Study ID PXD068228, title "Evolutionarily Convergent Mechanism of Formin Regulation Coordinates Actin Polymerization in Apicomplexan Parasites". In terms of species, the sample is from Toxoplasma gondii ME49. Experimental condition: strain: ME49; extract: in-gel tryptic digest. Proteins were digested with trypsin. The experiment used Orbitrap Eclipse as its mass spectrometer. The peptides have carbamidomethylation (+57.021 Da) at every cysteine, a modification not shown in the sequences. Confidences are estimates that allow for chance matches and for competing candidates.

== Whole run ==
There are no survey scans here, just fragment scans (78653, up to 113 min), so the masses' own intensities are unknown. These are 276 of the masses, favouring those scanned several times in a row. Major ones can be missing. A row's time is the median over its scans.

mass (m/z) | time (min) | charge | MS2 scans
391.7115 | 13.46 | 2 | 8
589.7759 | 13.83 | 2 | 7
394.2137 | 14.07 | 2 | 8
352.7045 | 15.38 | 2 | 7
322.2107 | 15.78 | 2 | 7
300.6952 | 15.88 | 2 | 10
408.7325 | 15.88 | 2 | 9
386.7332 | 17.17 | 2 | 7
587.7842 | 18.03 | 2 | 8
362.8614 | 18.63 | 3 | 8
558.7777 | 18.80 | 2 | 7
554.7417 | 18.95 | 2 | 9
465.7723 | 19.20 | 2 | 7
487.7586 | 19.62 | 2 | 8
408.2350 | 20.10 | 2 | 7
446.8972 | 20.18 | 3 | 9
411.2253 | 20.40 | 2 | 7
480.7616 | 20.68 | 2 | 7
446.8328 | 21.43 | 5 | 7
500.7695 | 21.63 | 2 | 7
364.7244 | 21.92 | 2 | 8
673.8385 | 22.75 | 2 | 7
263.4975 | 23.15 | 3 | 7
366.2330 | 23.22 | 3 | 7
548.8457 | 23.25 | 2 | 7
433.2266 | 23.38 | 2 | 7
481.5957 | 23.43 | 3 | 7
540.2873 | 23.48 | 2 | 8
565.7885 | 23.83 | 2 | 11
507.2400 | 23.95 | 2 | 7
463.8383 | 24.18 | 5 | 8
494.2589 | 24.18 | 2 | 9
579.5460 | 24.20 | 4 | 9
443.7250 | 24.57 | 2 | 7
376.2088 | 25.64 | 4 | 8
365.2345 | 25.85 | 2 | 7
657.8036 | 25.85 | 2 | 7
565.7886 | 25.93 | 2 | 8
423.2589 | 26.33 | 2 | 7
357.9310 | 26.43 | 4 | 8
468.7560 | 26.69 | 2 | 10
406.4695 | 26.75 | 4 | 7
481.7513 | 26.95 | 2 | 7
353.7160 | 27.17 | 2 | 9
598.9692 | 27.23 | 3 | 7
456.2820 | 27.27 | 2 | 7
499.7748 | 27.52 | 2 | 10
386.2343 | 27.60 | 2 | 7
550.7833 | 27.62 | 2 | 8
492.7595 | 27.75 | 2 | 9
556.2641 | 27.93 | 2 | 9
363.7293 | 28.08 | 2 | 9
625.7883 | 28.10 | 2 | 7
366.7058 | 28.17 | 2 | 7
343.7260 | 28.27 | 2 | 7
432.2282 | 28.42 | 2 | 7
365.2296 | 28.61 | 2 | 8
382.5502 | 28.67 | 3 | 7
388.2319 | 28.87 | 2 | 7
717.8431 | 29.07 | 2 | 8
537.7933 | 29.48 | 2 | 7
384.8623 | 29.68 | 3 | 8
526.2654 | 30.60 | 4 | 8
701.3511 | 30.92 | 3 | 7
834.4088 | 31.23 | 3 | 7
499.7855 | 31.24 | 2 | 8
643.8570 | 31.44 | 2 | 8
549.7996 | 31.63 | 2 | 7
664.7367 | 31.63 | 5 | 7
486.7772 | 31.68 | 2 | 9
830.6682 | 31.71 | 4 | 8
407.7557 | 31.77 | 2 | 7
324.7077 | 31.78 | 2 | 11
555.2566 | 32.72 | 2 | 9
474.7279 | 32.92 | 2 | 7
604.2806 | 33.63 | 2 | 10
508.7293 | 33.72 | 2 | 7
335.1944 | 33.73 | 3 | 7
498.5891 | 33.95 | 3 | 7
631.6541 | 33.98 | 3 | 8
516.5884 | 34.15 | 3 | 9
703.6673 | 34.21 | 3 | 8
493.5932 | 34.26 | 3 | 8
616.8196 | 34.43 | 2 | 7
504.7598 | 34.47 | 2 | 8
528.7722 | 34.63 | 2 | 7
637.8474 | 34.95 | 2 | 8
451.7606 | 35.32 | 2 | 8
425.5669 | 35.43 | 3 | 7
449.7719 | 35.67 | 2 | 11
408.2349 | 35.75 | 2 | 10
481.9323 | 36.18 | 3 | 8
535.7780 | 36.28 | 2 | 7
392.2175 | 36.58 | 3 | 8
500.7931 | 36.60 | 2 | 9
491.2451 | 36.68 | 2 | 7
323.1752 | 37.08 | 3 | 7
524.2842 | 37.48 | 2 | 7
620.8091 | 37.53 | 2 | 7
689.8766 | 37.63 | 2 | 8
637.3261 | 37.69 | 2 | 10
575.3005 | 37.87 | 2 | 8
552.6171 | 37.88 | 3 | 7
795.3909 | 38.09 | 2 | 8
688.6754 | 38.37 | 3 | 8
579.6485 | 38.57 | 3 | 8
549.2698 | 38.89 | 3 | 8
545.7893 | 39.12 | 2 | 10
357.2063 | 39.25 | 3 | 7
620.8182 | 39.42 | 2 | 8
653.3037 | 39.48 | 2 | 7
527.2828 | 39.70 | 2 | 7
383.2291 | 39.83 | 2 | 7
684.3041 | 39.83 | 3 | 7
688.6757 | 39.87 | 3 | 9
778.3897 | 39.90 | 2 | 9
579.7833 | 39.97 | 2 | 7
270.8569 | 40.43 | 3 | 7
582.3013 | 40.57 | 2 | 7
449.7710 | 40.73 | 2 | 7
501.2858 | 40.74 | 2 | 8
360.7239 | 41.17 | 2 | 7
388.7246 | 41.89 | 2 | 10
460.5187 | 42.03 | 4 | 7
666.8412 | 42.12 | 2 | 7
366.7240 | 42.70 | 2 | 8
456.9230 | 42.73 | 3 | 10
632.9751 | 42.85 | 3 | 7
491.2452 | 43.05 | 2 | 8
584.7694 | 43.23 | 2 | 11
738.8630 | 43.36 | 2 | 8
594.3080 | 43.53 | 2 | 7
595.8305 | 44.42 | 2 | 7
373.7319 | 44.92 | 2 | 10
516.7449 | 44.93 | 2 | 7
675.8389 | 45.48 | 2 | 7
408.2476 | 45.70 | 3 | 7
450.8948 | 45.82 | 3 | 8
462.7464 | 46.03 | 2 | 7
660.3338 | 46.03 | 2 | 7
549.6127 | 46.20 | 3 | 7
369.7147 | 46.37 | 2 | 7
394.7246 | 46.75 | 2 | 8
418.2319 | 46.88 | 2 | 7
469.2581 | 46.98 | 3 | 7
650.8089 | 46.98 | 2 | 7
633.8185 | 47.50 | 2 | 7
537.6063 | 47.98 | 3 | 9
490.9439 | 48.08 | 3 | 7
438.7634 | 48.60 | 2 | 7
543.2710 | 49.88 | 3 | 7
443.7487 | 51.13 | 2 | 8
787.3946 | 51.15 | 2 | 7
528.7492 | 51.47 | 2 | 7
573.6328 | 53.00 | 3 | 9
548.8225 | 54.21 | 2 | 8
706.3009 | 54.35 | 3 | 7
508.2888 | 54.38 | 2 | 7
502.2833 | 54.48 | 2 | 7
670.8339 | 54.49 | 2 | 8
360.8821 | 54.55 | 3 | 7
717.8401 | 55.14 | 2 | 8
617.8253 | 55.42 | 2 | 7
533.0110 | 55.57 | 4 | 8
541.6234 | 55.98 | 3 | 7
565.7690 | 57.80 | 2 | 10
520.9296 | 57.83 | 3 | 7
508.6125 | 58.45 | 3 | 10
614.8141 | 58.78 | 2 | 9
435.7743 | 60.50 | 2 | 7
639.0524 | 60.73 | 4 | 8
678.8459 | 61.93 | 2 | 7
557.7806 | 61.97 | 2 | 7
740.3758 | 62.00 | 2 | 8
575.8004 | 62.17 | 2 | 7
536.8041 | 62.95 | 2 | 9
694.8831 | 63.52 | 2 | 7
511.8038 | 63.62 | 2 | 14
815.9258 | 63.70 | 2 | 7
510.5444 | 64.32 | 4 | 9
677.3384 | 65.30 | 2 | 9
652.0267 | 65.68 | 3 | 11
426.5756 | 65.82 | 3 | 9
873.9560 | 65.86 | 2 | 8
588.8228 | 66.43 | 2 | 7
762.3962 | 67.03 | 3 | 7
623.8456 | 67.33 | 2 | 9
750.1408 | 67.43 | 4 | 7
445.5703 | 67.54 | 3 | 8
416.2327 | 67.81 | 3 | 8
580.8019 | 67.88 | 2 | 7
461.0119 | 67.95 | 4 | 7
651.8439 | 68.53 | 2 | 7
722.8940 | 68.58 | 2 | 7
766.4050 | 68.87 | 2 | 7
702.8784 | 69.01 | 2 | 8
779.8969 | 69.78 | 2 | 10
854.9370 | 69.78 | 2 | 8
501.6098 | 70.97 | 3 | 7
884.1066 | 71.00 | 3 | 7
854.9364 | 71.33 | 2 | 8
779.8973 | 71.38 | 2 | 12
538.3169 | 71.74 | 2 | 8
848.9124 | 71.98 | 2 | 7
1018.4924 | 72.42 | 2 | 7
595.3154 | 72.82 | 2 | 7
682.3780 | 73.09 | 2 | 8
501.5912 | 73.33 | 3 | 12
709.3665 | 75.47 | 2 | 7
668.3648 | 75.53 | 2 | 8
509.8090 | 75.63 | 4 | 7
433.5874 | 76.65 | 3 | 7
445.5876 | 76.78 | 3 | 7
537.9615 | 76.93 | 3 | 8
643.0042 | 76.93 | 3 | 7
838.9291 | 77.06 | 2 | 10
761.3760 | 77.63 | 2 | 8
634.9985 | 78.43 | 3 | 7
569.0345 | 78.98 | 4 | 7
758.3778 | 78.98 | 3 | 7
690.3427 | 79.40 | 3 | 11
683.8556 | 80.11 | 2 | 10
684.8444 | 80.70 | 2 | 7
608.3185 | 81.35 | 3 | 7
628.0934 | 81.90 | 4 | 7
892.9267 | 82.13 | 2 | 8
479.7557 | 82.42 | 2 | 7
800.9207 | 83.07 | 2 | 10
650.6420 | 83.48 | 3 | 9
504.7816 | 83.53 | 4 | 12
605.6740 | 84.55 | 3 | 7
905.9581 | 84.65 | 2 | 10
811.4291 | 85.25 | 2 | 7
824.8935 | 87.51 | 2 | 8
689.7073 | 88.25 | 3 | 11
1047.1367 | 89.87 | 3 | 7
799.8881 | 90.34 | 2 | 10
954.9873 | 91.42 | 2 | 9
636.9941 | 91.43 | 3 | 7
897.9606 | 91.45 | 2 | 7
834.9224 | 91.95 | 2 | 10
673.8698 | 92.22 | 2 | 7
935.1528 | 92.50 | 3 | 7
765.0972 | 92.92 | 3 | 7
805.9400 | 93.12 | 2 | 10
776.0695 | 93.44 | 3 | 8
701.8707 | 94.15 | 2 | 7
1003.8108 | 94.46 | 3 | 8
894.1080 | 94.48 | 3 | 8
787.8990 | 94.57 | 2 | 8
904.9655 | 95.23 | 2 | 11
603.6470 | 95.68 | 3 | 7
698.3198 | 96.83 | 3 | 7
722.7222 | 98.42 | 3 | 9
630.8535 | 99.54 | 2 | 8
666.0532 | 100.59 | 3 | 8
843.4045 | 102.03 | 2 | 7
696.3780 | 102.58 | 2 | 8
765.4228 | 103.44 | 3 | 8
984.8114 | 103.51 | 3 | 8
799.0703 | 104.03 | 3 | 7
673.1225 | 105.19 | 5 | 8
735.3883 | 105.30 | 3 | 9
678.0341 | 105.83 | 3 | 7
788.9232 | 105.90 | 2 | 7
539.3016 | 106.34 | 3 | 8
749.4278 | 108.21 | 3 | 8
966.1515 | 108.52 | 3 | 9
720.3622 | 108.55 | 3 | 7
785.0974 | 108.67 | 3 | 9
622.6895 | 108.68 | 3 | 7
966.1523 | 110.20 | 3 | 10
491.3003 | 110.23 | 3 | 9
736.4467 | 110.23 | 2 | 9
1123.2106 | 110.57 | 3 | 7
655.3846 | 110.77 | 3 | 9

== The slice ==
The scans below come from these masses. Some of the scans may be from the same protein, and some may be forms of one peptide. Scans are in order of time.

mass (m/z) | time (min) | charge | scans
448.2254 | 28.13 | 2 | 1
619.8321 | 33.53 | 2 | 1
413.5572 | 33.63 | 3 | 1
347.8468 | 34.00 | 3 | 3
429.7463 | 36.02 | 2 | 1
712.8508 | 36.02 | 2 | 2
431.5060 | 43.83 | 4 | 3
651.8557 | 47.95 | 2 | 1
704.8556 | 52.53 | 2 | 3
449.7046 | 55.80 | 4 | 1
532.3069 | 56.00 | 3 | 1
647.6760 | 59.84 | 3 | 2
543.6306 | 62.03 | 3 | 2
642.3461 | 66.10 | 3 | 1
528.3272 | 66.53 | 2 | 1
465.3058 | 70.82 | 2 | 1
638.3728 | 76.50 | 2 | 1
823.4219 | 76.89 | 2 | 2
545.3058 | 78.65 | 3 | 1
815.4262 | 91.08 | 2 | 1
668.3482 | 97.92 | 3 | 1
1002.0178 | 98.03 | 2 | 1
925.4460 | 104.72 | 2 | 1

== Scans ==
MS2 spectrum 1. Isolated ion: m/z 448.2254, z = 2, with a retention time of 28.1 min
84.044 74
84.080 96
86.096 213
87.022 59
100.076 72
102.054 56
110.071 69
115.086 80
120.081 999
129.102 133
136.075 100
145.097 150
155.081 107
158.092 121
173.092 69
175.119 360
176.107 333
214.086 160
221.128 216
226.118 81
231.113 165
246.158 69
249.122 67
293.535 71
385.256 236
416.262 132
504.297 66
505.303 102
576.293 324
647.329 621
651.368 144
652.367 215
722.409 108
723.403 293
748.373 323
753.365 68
Identified fragments: 86.10 -> imm(L/I), 120.08 -> imm(F), 145.10 -> int TA-CO, 155.08 -> int TA-H2O, 158.09 -> y1-NH3, 173.09 -> int TA, 175.12 -> y1, 221.13 -> a2, 231.11 -> b2-H2O, 246.16 -> y2, 249.12 -> b2, 416.26 -> y4, 576.29 -> y5, 647.33 -> y6, 748.37 -> y7
Sequence: FTACGLAR
Estimated confidence: almost certain, 99%

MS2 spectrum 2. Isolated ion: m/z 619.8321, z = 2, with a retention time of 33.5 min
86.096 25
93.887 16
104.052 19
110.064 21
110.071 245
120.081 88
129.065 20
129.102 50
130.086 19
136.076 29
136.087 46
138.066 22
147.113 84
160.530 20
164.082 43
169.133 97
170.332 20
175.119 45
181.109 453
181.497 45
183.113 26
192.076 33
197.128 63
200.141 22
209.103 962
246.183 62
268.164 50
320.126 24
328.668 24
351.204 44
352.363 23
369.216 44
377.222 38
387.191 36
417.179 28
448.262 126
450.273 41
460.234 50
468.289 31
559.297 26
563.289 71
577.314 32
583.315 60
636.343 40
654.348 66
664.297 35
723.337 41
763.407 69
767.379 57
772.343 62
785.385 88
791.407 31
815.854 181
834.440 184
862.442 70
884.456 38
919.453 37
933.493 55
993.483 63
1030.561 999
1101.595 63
Identified fragments: 104.05 -> imm(M), 110.07 -> imm(H), 129.10 -> y1-H2O, 130.09 -> y1-NH3, 147.11 -> y1, 169.13 -> int PV-CO, 181.11 -> a2, 197.13 -> int PV, 209.10 -> b2, 246.18 -> y2, 268.16 -> int APV, 369.22 -> int PVAT, 377.22 -> y3, 387.19 -> int ATVD, 417.18 -> int VDAM, 448.26 -> y4, 559.30 -> b6-H2O, 563.29 -> y5, 577.31 -> b6, 763.41 -> y7, 791.41 -> b8, 834.44 -> y8, 862.44 -> b9, 993.48 -> b10, 1030.56 -> y10, 1101.60 -> y11
Sequence: HAPVATVDAMVK
Estimated confidence: almost certain, 99%

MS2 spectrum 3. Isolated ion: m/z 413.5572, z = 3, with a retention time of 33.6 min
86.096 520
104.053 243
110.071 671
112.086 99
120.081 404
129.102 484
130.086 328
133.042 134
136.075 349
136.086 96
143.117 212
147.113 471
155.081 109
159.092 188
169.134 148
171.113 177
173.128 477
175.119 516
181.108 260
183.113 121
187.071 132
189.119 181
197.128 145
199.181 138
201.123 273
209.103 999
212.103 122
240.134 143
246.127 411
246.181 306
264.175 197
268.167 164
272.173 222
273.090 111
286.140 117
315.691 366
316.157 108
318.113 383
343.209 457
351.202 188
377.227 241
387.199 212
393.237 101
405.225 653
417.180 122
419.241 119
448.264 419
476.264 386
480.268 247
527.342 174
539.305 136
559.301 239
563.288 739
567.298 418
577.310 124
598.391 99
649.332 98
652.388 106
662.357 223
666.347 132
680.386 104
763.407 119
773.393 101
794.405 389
Same neutral mass as scan 2, in a different charge state and at about the same time. Shared peaks include that scan's b2, b6, y1, y2, y3, y4, y5 and y7.
Identified fragments: 104.05 -> imm(M), 110.07 -> imm(H), 129.10 -> y1-H2O, 130.09 -> y1-NH3, 147.11 -> y1, 181.11 -> a2, 209.10 -> b2, 246.18 -> y2, 268.17 -> int APV, 286.14 -> int VDA, 318.11 -> int DAM, 377.23 -> y3, 387.20 -> b8-H2O²⁺, 405.23 -> b4, 417.18 -> int VDAM, 448.26 -> y4, 476.26 -> b5, 559.30 -> b6-H2O, 563.29 -> y5, 577.31 -> b6, 662.36 -> y6, 763.41 -> y7, 773.39 -> b8-H2O
Sequence: HAPVATVDAMVK
Estimated confidence: almost certain, 99%

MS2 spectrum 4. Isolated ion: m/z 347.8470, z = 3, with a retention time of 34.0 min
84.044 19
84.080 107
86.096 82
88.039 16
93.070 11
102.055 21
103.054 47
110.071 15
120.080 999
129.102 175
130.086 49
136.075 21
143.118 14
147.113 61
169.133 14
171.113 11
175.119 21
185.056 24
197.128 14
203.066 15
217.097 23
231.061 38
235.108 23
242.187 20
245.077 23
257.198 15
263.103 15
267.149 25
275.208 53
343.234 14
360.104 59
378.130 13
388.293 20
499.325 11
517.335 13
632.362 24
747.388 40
Identified fragments: 84.04 -> imm(E-H2O), 84.08 -> imm(K-NH3), 86.10 -> imm(L/I), 88.04 -> imm(D), 102.06 -> imm(E), 120.08 -> imm(F), 129.10 -> y1-H2O, 130.09 -> y1-NH3, 147.11 -> y1, 203.07 -> int DD-CO, 231.06 -> int DD, 235.11 -> int FD-CO, 242.19 -> int IK, 245.08 -> int DE, 257.20 -> y2-H2O, 263.10 -> int FD, 267.15 -> a2, 275.21 -> y2, 360.10 -> int DDE, 378.13 -> int FDD, 388.29 -> y3, 499.33 -> y4-H2O, 517.34 -> y4, 632.36 -> y5, 747.39 -> y6
Sequence: FFDDEIKK
Estimated confidence: almost certain, 99%

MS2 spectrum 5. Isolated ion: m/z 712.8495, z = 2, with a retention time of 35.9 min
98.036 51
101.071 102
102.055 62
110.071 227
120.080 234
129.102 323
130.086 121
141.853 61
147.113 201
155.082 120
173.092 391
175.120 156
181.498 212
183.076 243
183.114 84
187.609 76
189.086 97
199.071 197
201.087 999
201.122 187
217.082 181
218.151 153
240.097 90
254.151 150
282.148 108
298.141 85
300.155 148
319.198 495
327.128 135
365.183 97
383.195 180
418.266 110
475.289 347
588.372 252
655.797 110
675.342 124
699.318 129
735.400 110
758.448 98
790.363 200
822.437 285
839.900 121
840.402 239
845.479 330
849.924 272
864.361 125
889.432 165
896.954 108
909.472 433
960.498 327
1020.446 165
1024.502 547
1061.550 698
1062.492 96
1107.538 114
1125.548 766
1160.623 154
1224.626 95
Identified fragments: 102.06 -> a1, 129.10 -> y1-H2O, 130.09 -> y1-NH3, 147.11 -> y1, 173.09 -> a2, 183.08 -> b2-H2O, 189.09 -> int TD-CO, 199.07 -> int TD-H2O, 201.09 -> b2, 201.12 -> y2-NH3, 217.08 -> int TD, 218.15 -> y2, 282.15 -> b3-H2O, 300.16 -> b3, 319.20 -> y3, 383.20 -> b4-H2O, 418.27 -> y4, 475.29 -> y5, 588.37 -> y6, 822.44 -> y8, 845.48 -> y9-CH4SO, 909.47 -> y9, 960.50 -> y10-CH4SO, 1024.50 -> y10, 1061.55 -> y11-CH4SO, 1107.54 -> y11-H2O, 1125.55 -> y11, 1160.62 -> y12-CH4SO, 1224.63 -> y12
Sequence: EAVTDSSM[Oxidation]LGVTAK
Estimated confidence: almost certain, 99%

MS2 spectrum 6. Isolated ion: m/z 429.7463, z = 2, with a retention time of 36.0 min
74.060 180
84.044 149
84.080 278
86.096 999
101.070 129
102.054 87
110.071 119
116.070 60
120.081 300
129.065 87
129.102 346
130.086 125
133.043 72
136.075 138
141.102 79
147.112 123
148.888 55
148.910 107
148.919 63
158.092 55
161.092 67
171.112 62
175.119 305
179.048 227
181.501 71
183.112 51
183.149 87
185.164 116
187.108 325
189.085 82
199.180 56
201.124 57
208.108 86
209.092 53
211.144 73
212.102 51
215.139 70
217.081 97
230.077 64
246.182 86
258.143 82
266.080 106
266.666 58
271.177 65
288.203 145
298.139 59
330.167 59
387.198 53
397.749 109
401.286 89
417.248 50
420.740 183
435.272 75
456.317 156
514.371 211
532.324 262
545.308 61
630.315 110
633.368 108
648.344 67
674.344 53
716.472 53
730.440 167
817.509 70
Identified fragments: 74.06 -> imm(T), 84.04 -> imm(Q-NH3), 86.10 -> imm(L/I), 101.07 -> a1, 120.08 -> imm(F), 158.09 -> y1-NH3, 175.12 -> y1, 208.11 -> b2-H2O, 209.09 -> b2-NH3, 266.67 -> y4²⁺, 271.18 -> y2-NH3, 288.20 -> y2, 420.74 -> precursor-H2O²⁺, 435.27 -> y3, 532.32 -> y4, 633.37 -> y5
Sequence: QPTPFLR
Estimated confidence: almost certain, 99%

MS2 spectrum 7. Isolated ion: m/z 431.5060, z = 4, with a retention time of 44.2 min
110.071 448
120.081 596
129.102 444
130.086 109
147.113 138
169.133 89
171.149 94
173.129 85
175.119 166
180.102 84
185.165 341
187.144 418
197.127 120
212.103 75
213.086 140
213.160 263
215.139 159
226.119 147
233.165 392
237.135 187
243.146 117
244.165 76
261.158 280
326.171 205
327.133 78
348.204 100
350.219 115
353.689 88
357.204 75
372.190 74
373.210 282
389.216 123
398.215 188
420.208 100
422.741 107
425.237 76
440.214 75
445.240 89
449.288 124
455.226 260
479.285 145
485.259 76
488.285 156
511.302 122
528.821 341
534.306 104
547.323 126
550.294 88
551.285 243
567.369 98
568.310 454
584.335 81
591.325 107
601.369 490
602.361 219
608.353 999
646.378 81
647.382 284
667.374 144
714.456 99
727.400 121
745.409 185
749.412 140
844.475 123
Identified fragments: 110.07 -> imm(H), 129.10 -> y1-H2O, 130.09 -> y1-NH3, 147.11 -> y1, 185.17 -> int LV-CO, 212.10 -> int NP, 213.09 -> int PD, 213.16 -> int LV, 226.12 -> b2-NH3, 237.14 -> int VH, 243.15 -> b2, 261.16 -> y2, 326.17 -> int PDL, 348.20 -> int HPL, 350.22 -> int LVH, 373.21 -> y6²⁺, 398.22 -> y3, 422.74 -> y7²⁺, 425.24 -> int PDLV, 440.21 -> int NPDL, 449.29 -> int VLVH, 455.23 -> b4, 479.29 -> y8²⁺, 485.26 -> int HPLH, 488.29 -> b13³⁺, 511.30 -> y4, 528.82 -> y9²⁺, 550.29 -> b5-H2O, 551.29 -> b5-NH3, 568.31 -> b5, 591.33 -> y5-NH3, 608.35 -> y5, 667.37 -> b6, 745.41 -> y6, 749.41 -> b7-NH3, 844.48 -> y7
Sequence: KNPDLVVLVHPLHNK
Estimated confidence: almost certain, 99%

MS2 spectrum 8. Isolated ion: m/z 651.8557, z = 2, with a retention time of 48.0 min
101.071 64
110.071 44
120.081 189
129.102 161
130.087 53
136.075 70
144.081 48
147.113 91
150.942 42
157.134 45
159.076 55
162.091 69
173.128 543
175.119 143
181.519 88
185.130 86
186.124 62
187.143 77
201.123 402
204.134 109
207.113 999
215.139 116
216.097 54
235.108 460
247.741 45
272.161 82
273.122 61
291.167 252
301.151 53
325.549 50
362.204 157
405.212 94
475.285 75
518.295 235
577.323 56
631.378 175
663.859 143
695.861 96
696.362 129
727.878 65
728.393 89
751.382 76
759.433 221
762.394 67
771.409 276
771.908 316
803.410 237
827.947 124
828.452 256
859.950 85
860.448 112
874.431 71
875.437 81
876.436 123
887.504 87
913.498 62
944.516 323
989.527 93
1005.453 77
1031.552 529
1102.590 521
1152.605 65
Identified fragments: 101.07 -> imm(Q), 173.13 -> a2, 175.12 -> y1, 201.12 -> b2, 216.10 -> int ASG, 272.16 -> b3, 273.12 -> int SGQ, 405.21 -> y3, 518.30 -> y4, 631.38 -> y5, 759.43 -> y6, 887.50 -> y7, 944.52 -> y8, 1031.55 -> y9, 1102.59 -> y10
Sequence: SLASGQQLLTER
Estimated confidence: almost certain, 99%

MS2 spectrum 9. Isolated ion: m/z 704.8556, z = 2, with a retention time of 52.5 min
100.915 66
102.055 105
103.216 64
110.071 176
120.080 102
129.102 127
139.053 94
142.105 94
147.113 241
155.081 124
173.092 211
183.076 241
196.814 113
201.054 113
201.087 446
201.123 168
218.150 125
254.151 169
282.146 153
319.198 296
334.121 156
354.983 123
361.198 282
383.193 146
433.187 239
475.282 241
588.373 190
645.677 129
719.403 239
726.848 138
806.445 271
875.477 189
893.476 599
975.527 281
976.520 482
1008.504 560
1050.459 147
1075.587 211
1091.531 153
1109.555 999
Compared with scan 5, this peptide measures about 15.99 Da lighter. Shared peaks include scan 5's b2, y1, y2, y3, y5 and y6. Moved by the same mass: that scan's y8 to 806.45, y9 to 893.48, y10 to 1008.50, y11 to 1109.56.
Identified fragments: 102.06 -> a1, 129.10 -> y1-H2O, 147.11 -> y1, 173.09 -> a2, 183.08 -> b2-H2O, 201.09 -> b2, 201.12 -> y2-NH3, 218.15 -> y2, 282.15 -> b3-H2O, 319.20 -> y3, 383.19 -> b4-H2O, 475.28 -> y5, 588.37 -> y6, 806.45 -> y8, 893.48 -> y9, 1008.50 -> y10, 1091.53 -> y11-H2O, 1109.56 -> y11
Sequence: EAVTDSSMLGVTAK
Estimated confidence: almost certain, 99%

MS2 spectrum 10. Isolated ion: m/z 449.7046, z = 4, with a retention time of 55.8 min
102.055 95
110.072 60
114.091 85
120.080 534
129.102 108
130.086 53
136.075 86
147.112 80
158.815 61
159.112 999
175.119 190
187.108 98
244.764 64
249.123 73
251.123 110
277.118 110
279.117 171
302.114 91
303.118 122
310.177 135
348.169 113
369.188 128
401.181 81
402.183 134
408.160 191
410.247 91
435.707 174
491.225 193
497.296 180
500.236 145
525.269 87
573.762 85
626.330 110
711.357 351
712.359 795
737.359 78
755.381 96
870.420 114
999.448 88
Identified fragments: 102.06 -> imm(E), 110.07 -> imm(H), 120.08 -> imm(F), 175.12 -> y1, 249.12 -> int FE-CO, 251.12 -> a2, 277.12 -> int FE, 279.12 -> b2, 369.19 -> y6-H2O²⁺, 408.16 -> b3, 435.71 -> y7²⁺, 491.23 -> y8-H2O²⁺, 497.30 -> y4, 500.24 -> y8²⁺, 573.76 -> y9²⁺, 626.33 -> y5, 737.36 -> y6-H2O, 755.38 -> y6, 870.42 -> y7, 999.45 -> y8
Sequence: MFEIEFEDEEGHKR
Estimated confidence: almost certain, 99%

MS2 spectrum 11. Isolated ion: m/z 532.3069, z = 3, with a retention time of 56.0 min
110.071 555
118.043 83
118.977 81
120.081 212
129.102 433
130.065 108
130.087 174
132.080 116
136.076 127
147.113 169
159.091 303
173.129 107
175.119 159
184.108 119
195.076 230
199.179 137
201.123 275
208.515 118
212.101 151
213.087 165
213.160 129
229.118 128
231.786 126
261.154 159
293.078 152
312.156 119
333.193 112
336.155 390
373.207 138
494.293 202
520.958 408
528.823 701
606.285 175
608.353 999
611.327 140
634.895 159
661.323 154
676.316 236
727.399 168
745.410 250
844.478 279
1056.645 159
Against scan 7, this peptide measures about 128.10 Da lighter. Recurring here: that scan's y1, y2, y5, y6, y6²⁺, y7 and y9²⁺.
Identified fragments: 110.07 -> imm(H), 129.10 -> y1-H2O, 130.09 -> y1-NH3, 147.11 -> y1, 184.11 -> a2, 195.08 -> b2-NH3, 201.12 -> int DL-CO, 212.10 -> b2, 213.09 -> int PD, 213.16 -> int LV, 229.12 -> int DL, 261.15 -> y2, 373.21 -> y6²⁺, 494.29 -> b9²⁺, 528.82 -> y9²⁺, 608.35 -> y5, 634.90 -> y11²⁺, 745.41 -> y6, 844.48 -> y7, 1056.65 -> y9
Sequence: NPDLVVLVHPLHNK
Estimated confidence: almost certain, 99%

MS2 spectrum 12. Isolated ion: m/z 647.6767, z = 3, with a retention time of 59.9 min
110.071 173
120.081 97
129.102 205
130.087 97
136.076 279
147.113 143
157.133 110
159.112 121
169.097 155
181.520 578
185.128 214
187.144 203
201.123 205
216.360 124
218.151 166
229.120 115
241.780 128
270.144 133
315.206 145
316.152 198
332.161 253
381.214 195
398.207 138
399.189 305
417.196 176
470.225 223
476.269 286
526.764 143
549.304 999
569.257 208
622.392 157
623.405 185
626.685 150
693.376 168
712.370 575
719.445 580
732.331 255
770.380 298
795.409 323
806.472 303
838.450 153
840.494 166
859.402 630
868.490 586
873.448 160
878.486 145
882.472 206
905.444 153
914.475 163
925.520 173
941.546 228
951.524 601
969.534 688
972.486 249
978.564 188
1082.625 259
Identified fragments: 129.10 -> y1-H2O, 130.09 -> y1-NH3, 136.08 -> imm(Y), 147.11 -> y1, 157.13 -> a2, 169.10 -> int PA, 185.13 -> b2, 201.12 -> y2-NH3, 218.15 -> y2, 332.16 -> int YPA, 381.21 -> y3, 476.27 -> b9-H2O²⁺, 549.30 -> y5, 712.37 -> y6, 795.41 -> y7-CH4SO, 840.49 -> a8, 859.40 -> y7, 868.49 -> b8, 882.47 -> y16-CH4SO²⁺, 914.48 -> y16²⁺, 941.55 -> a9, 951.52 -> b9-H2O, 969.53 -> b9, 972.49 -> y8, 1082.63 -> b10
Sequence: IAIRPTSETIM[Oxidation]YPAYAK
Estimated confidence: almost certain, 99%

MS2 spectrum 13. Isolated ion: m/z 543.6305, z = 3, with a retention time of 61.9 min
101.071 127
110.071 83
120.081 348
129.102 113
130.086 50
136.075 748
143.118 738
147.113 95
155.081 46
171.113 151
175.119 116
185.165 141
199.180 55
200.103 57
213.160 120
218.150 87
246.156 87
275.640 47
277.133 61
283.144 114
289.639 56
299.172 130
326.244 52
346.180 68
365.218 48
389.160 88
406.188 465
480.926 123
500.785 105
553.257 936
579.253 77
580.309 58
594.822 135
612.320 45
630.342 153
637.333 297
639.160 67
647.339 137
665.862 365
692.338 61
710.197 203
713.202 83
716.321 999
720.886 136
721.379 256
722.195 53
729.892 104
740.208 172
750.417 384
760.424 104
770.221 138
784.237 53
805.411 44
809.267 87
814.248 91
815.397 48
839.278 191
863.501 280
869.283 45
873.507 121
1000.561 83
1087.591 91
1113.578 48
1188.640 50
Identified fragments: 101.07 -> imm(Q), 110.07 -> imm(H), 120.08 -> imm(F), 129.10 -> y1-H2O, 130.09 -> y1-NH3, 143.12 -> a2, 147.11 -> y1, 171.11 -> b2, 218.15 -> y2, 299.17 -> b3, 365.22 -> y3, 500.79 -> y9²⁺, 580.31 -> y5, 594.82 -> y11²⁺, 630.34 -> y12²⁺, 637.33 -> y6, 665.86 -> y13²⁺, 720.89 -> y14-H2O²⁺, 721.38 -> y14-NH3²⁺, 729.89 -> y14²⁺, 750.42 -> y7, 863.50 -> y8, 1000.56 -> y9, 1087.59 -> y10, 1188.64 -> y11
Sequence: GIQAATSHLLGTNFAK
Estimated confidence: almost certain, 99%

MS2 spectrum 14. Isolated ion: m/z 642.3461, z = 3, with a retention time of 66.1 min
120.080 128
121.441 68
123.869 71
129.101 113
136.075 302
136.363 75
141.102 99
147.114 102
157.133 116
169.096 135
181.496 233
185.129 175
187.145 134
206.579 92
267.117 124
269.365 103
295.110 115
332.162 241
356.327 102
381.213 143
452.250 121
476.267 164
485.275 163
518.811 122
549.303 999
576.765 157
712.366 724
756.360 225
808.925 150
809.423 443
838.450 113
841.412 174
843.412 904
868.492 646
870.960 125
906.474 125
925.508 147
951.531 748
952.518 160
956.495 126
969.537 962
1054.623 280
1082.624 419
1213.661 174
Against scan 12, this peptide measures about 15.99 Da lighter. The peaks in common include scan 12's b2, b8, b9, b10, y1, y3, y5 and y6. Shifted by that mass, divided by the ion's charge: that scan's y7 to 843.41, y8 to 956.50, y16²⁺ to 906.47.
Identified fragments: 129.10 -> y1-H2O, 136.08 -> imm(Y), 141.10 -> int PA-CO, 147.11 -> y1, 157.13 -> a2, 169.10 -> int PA, 185.13 -> b2, 267.12 -> int MY-CO, 295.11 -> int MY, 332.16 -> int YPA, 381.21 -> y3, 452.25 -> y4, 476.27 -> b9-H2O²⁺, 485.28 -> b9²⁺, 549.30 -> y5, 712.37 -> y6, 843.41 -> y7, 868.49 -> b8, 870.96 -> y15²⁺, 906.47 -> y16²⁺, 951.53 -> b9-H2O, 952.52 -> b9-NH3, 956.50 -> y8, 969.54 -> b9, 1054.62 -> a10, 1082.62 -> b10, 1213.66 -> b11
Sequence: IAIRPTSETIMYPAYAK
Estimated confidence: almost certain, 99%

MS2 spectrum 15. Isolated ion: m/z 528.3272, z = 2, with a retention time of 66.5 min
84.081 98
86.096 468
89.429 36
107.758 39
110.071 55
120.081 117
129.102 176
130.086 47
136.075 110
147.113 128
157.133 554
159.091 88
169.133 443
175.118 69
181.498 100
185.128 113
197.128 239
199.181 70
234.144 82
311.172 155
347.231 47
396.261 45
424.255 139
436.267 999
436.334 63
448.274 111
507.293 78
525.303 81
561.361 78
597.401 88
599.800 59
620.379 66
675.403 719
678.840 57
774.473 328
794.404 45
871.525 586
Identified fragments: 84.08 -> imm(K-NH3), 86.10 -> imm(L/I), 129.10 -> y1-H2O, 130.09 -> y1-NH3, 147.11 -> y1, 157.13 -> a2, 169.13 -> int PV-CO, 185.13 -> b2, 197.13 -> int PV, 234.14 -> y2, 311.17 -> int PVN, 347.23 -> y3, 424.26 -> int LPVN, 436.27 -> y8²⁺, 448.27 -> y4, 525.30 -> int PVNLT, 561.36 -> y5, 675.40 -> y6, 774.47 -> y7, 871.53 -> y8
Sequence: ALPVNLTLSK
Estimated confidence: almost certain, 99%

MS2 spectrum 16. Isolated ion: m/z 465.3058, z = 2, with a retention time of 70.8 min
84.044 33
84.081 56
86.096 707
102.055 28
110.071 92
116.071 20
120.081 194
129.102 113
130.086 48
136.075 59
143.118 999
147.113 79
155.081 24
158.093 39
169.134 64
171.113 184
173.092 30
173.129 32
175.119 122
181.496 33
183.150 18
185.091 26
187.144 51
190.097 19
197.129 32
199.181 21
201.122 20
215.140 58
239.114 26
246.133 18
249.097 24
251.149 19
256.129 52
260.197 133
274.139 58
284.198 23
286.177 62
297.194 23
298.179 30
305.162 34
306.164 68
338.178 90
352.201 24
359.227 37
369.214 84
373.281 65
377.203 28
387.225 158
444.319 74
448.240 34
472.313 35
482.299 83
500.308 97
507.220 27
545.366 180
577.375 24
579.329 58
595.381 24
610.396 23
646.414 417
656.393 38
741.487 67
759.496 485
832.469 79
Identified fragments: 84.08 -> imm(K-NH3), 86.10 -> imm(L/I), 129.10 -> y1-H2O, 130.09 -> y1-NH3, 143.12 -> a2, 147.11 -> y1, 155.08 -> int TA-H2O, 171.11 -> b2, 173.09 -> int TA, 187.14 -> int LT-CO, 197.13 -> int LT-H2O, 215.14 -> int LT, 256.13 -> int TTA-H2O, 260.20 -> y2, 274.14 -> int TTA, 284.20 -> b3, 286.18 -> int TAL, 373.28 -> y3, 387.23 -> int LTTA, 444.32 -> y4, 545.37 -> y5, 646.41 -> y6, 741.49 -> y7-H2O, 759.50 -> y7
Sequence: GILTTALLK
Estimated confidence: almost certain, 99%

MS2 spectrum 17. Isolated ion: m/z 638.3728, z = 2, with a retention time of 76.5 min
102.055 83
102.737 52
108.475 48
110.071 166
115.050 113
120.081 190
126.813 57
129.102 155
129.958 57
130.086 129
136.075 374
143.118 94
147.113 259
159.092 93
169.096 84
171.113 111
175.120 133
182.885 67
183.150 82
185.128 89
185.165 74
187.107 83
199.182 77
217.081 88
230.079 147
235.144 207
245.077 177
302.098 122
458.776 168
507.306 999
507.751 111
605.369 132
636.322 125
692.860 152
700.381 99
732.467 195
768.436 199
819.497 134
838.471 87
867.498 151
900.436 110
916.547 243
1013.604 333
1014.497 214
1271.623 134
Identified fragments: 129.10 -> y1-H2O, 130.09 -> y1-NH3, 136.08 -> imm(Y), 147.11 -> y1, 235.14 -> a2, 458.78 -> y8²⁺, 507.31 -> y9²⁺, 605.37 -> int PPSPLI, 732.47 -> y6, 819.50 -> y7, 867.50 -> b8, 916.55 -> y8, 1013.60 -> y9
Sequence: YVPPSPLIYVK
Estimated confidence: almost certain, 99%

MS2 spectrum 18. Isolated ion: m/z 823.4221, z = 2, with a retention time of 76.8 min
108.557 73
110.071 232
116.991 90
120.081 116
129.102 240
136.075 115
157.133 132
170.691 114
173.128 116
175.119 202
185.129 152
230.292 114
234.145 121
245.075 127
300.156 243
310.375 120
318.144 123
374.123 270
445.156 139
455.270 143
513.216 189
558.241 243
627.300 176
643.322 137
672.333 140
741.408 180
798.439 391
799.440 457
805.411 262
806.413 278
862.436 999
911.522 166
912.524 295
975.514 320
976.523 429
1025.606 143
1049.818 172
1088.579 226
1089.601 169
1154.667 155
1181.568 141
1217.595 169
Identified fragments: 129.10 -> y1-H2O, 157.13 -> a2, 185.13 -> b2, 234.15 -> y2, 300.16 -> b3, 374.12 -> int DEE, 445.16 -> int ADEE, 558.24 -> b5, 798.44 -> y8-CH4SO, 805.41 -> y7, 862.44 -> y8, 911.52 -> y9-CH4SO, 975.51 -> y9
Sequence: LADEELLGPM[Oxidation]LDVSK
Estimated confidence: almost certain, 99%

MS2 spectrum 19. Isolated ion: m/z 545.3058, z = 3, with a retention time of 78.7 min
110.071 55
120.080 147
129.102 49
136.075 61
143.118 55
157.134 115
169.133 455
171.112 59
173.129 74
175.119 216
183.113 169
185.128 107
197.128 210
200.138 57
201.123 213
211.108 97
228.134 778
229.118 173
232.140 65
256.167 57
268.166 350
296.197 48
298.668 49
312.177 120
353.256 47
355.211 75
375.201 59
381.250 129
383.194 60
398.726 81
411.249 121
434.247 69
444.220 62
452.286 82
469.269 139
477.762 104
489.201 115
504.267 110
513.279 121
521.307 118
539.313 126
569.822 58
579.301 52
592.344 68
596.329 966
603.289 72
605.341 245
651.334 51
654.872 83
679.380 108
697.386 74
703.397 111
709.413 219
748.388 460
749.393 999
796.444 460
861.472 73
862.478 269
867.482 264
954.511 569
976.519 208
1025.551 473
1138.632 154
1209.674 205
Identified fragments: 110.07 -> imm(H), 143.12 -> int VA-CO, 157.13 -> int AL-CO, 169.13 -> int PV-CO, 171.11 -> int VA, 175.12 -> y1, 185.13 -> int AL, 197.13 -> int PV, 200.14 -> int QV-CO, 201.12 -> a2, 211.11 -> b2-H2O, 228.13 -> int QV, 229.12 -> b2, 256.17 -> int ALA, 268.17 -> int PVA, 298.67 -> y5²⁺, 312.18 -> y2, 355.21 -> y6²⁺, 381.25 -> int PVAL, 383.19 -> int DPVA, 398.73 -> y7²⁺, 411.25 -> y3, 434.25 -> y8²⁺, 452.29 -> int PVALA, 469.27 -> y14³⁺, 477.76 -> y9²⁺, 513.28 -> y10²⁺, 539.31 -> y4, 569.82 -> y11²⁺, 579.30 -> y5-NH3, 596.33 -> y5, 605.34 -> y12²⁺, 654.87 -> y13²⁺, 703.40 -> y14²⁺, 709.41 -> y6, 796.44 -> y7, 867.48 -> y8, 954.51 -> y9, 1025.55 -> y10, 1138.63 -> y11, 1209.67 -> y12
Sequence: IDPVALASASIGQVHR
Estimated confidence: almost certain, 99%

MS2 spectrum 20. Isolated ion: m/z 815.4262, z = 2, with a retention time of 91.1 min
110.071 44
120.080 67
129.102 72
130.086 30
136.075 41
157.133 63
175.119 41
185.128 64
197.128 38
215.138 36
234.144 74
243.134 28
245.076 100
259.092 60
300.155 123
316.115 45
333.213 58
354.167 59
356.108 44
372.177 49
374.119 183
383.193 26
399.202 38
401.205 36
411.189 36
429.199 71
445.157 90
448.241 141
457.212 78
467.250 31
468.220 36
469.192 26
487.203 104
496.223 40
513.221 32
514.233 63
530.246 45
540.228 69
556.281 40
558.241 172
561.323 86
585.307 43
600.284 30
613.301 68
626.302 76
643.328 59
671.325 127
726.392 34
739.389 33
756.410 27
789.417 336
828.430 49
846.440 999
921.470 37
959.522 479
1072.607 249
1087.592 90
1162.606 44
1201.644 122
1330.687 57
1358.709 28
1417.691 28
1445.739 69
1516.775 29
Relative to scan 18, the neutral mass is about 15.99 Da lighter. The peaks in common include that scan's b2, b3, b5 and y2. Shifted by that mass: that scan's y7 to 789.42, y8 to 846.44, y9 to 959.52.
Identified fragments: 129.10 -> y1-H2O, 130.09 -> y1-NH3, 157.13 -> a2, 185.13 -> b2, 215.14 -> int EL-CO, 234.14 -> y2, 243.13 -> int EL, 245.08 -> int DE, 259.09 -> int EE, 300.16 -> b3, 316.12 -> int ADE, 333.21 -> y3, 354.17 -> int EEL-H2O, 356.11 -> int DEE-H2O, 372.18 -> int EEL, 374.12 -> int DEE, 401.21 -> a4, 411.19 -> b4-H2O, 429.20 -> b4, 445.16 -> int ADEE, 448.24 -> y4, 457.21 -> int PMLD, 487.20 -> int DEEL, 530.25 -> a5, 540.23 -> b5-H2O, 556.28 -> int PMLDV, 558.24 -> b5, 561.32 -> y5, 643.33 -> a6, 671.33 -> b6, 789.42 -> y7, 828.43 -> y8-H2O, 846.44 -> y8, 959.52 -> y9, 1072.61 -> y10, 1201.64 -> y11, 1330.69 -> y12
Sequence: LADEELLGPMLDVSK
Estimated confidence: almost certain, 99%

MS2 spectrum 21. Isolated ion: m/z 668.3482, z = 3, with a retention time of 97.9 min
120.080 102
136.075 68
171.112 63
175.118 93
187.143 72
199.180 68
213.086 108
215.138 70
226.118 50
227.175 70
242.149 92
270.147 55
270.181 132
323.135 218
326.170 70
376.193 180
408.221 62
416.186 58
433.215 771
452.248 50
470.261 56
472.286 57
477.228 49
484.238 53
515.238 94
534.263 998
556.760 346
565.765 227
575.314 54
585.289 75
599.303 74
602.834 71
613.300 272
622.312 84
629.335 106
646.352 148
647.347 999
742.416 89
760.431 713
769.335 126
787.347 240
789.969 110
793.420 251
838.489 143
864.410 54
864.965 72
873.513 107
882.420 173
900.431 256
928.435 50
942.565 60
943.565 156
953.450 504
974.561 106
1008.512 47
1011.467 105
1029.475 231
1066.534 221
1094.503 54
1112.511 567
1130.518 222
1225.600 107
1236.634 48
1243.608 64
Identified fragments: 171.11 -> a2, 175.12 -> y1, 187.14 -> int TL-CO, 199.18 -> int LL-CO, 215.14 -> int TL, 227.18 -> int LL, 242.15 -> a3, 270.15 -> b3, 376.19 -> y4, 416.19 -> y5-NH3, 433.22 -> y5, 452.25 -> b5-H2O, 470.26 -> b5, 484.24 -> int PATVD, 534.26 -> y6, 585.29 -> b6, 629.34 -> y7-H2O, 647.35 -> y7, 742.42 -> y8-H2O, 760.43 -> y8, 769.34 -> b8-H2O, 787.35 -> b8, 873.51 -> y9, 882.42 -> b9-H2O, 900.43 -> b9, 974.56 -> y10, 1011.47 -> b10-H2O, 1029.48 -> b10, 1112.51 -> b11-H2O, 1130.52 -> b11, 1225.60 -> b12-H2O, 1243.61 -> b12
Sequence: TPATVDDSLETLLLTGGGSR
Estimated confidence: highly likely, 95%

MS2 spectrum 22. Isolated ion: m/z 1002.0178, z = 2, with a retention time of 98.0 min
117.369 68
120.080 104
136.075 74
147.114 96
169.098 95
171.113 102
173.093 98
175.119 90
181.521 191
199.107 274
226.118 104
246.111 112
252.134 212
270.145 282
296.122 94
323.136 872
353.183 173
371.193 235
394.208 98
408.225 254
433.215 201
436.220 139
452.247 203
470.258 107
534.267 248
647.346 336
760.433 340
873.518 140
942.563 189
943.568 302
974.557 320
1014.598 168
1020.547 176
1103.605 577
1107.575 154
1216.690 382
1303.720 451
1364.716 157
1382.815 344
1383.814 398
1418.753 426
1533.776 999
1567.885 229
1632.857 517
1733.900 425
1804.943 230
The same neutral mass as scan 21, at another charge and at about the same time. Recurring here: scan 21's b5, y1, y5, y6, y7, y8, y9 and y10.
Identified fragments: 169.10 -> int PA, 171.11 -> a2, 173.09 -> int AT, 175.12 -> y1, 199.11 -> b2, 252.13 -> b3-H2O, 270.15 -> b3, 353.18 -> b4-H2O, 371.19 -> b4, 433.22 -> y5, 452.25 -> b5-H2O, 470.26 -> b5, 534.27 -> y6, 647.35 -> y7, 760.43 -> y8, 873.52 -> y9, 974.56 -> y10, 1103.61 -> y11, 1216.69 -> y12, 1303.72 -> y13, 1418.75 -> y14, 1533.78 -> y15, 1632.86 -> y16, 1733.90 -> y17, 1804.94 -> y18
Sequence: TPATVDDSLETLLLTGGGSR
Estimated confidence: almost certain, 99%

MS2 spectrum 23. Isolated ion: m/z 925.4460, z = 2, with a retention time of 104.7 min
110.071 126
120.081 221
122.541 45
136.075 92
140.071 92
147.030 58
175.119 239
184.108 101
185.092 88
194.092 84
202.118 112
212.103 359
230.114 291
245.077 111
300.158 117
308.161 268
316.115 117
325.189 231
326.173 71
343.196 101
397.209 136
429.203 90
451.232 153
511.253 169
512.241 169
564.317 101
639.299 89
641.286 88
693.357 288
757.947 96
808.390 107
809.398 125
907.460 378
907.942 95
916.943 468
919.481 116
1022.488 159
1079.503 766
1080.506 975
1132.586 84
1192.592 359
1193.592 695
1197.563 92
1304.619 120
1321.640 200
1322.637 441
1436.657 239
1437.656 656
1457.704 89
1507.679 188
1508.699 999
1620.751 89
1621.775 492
Identified fragments: 120.08 -> imm(F), 175.12 -> y1, 202.12 -> a2, 212.10 -> b2-H2O, 230.11 -> b2, 245.08 -> int DE, 300.16 -> int IAD, 316.12 -> int ADE, 325.19 -> b3-H2O, 326.17 -> b3-NH3, 343.20 -> b3, 397.21 -> b4-NH3, 451.23 -> y3, 511.25 -> b5-H2O, 512.24 -> b5-NH3, 564.32 -> y4, 641.29 -> b6-NH3, 693.36 -> y5, 808.39 -> y6, 907.46 -> y7, 916.94 -> precursor-NH3²⁺, 1022.49 -> y8, 1079.50 -> y9, 1080.51 -> y9 M+1, 1192.59 -> y10, 1304.62 -> y11-NH3, 1321.64 -> y11, 1436.66 -> y12, 1507.68 -> y13, 1620.75 -> y14
Sequence: QTIADELGDVDEIFER
Estimated confidence: almost certain, 99%

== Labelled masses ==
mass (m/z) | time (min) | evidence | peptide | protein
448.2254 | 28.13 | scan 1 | FTACGLAR | ABC1 family protein (S8G9C3)
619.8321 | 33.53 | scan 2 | HAPVATVDAMVK | proline--tRNA ligase (S8G8I1)
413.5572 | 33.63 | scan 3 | HAPVATVDAMVK | proline--tRNA ligase (S8G8I1)
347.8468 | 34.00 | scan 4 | FFDDEIKK | proline--tRNA ligase (S8G8I1)
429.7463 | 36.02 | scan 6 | QPTPFLR | proline--tRNA ligase (S8G8I1)
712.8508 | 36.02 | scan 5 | EAVTDSSM[Oxidation]LGVTAK | proline--tRNA ligase (S8G8I1)
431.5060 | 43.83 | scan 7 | KNPDLVVLVHPLHNK | proline--tRNA ligase (S8G8I1)
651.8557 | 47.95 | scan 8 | SLASGQQLLTER | ABC1 family protein (S8G9C3)
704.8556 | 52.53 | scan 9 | EAVTDSSMLGVTAK | proline--tRNA ligase (S8G8I1)
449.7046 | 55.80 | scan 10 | MFEIEFEDEEGHKR | proline--tRNA ligase (S8G8I1)
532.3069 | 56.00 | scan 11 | NPDLVVLVHPLHNK | proline--tRNA ligase (S8G8I1)
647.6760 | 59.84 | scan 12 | IAIRPTSETIM[Oxidation]YPAYAK | proline--tRNA ligase (S8G8I1)
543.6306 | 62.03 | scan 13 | GIQAATSHLLGTNFAK | proline--tRNA ligase (S8G8I1)
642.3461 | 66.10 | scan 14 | IAIRPTSETIMYPAYAK | proline--tRNA ligase (S8G8I1)
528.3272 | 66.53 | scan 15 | ALPVNLTLSK | ABC1 family protein (S8G9C3)
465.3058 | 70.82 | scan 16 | GILTTALLK | ABC1 family protein (S8G9C3)
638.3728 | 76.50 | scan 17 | YVPPSPLIYVK | ABC1 family protein (S8G9C3)
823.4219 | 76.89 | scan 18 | LADEELLGPM[Oxidation]LDVSK | proline--tRNA ligase (S8G8I1)
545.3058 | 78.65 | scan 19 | IDPVALASASIGQVHR | ABC1 family protein (S8G9C3)
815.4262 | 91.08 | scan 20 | LADEELLGPMLDVSK | proline--tRNA ligase (S8G8I1)
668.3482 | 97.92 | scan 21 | TPATVDDSLETLLLTGGGSR | ABC1 family protein (S8G9C3)
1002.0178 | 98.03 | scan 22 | TPATVDDSLETLLLTGGGSR | ABC1 family protein (S8G9C3)
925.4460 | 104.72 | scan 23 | QTIADELGDVDEIFER | ABC1 family protein (S8G9C3)

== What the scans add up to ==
- Scans 1, 8, 15, 16, 17, 19, 21, 22 and 23: 8 peptides of ABC1 family protein (TGME49_246600, S8G9C3). These scans cover residues 101-132, 448-458, 533-541, 584-593, 739-750, 1639-1646 and 1667-1686 of its 1900 residues.
- Scans 2, 3, 4, 5, 6, 7, 9, 10, 11, 12, 13, 14, 18 and 20: 10 peptides of proline--tRNA ligase (TGME49_219850, S8G8I1). These scans cover residues 156-167, 215-229, 255-269, 324-337, 381-388, 434-450, 475-481 and 553-582 of its 830 residues.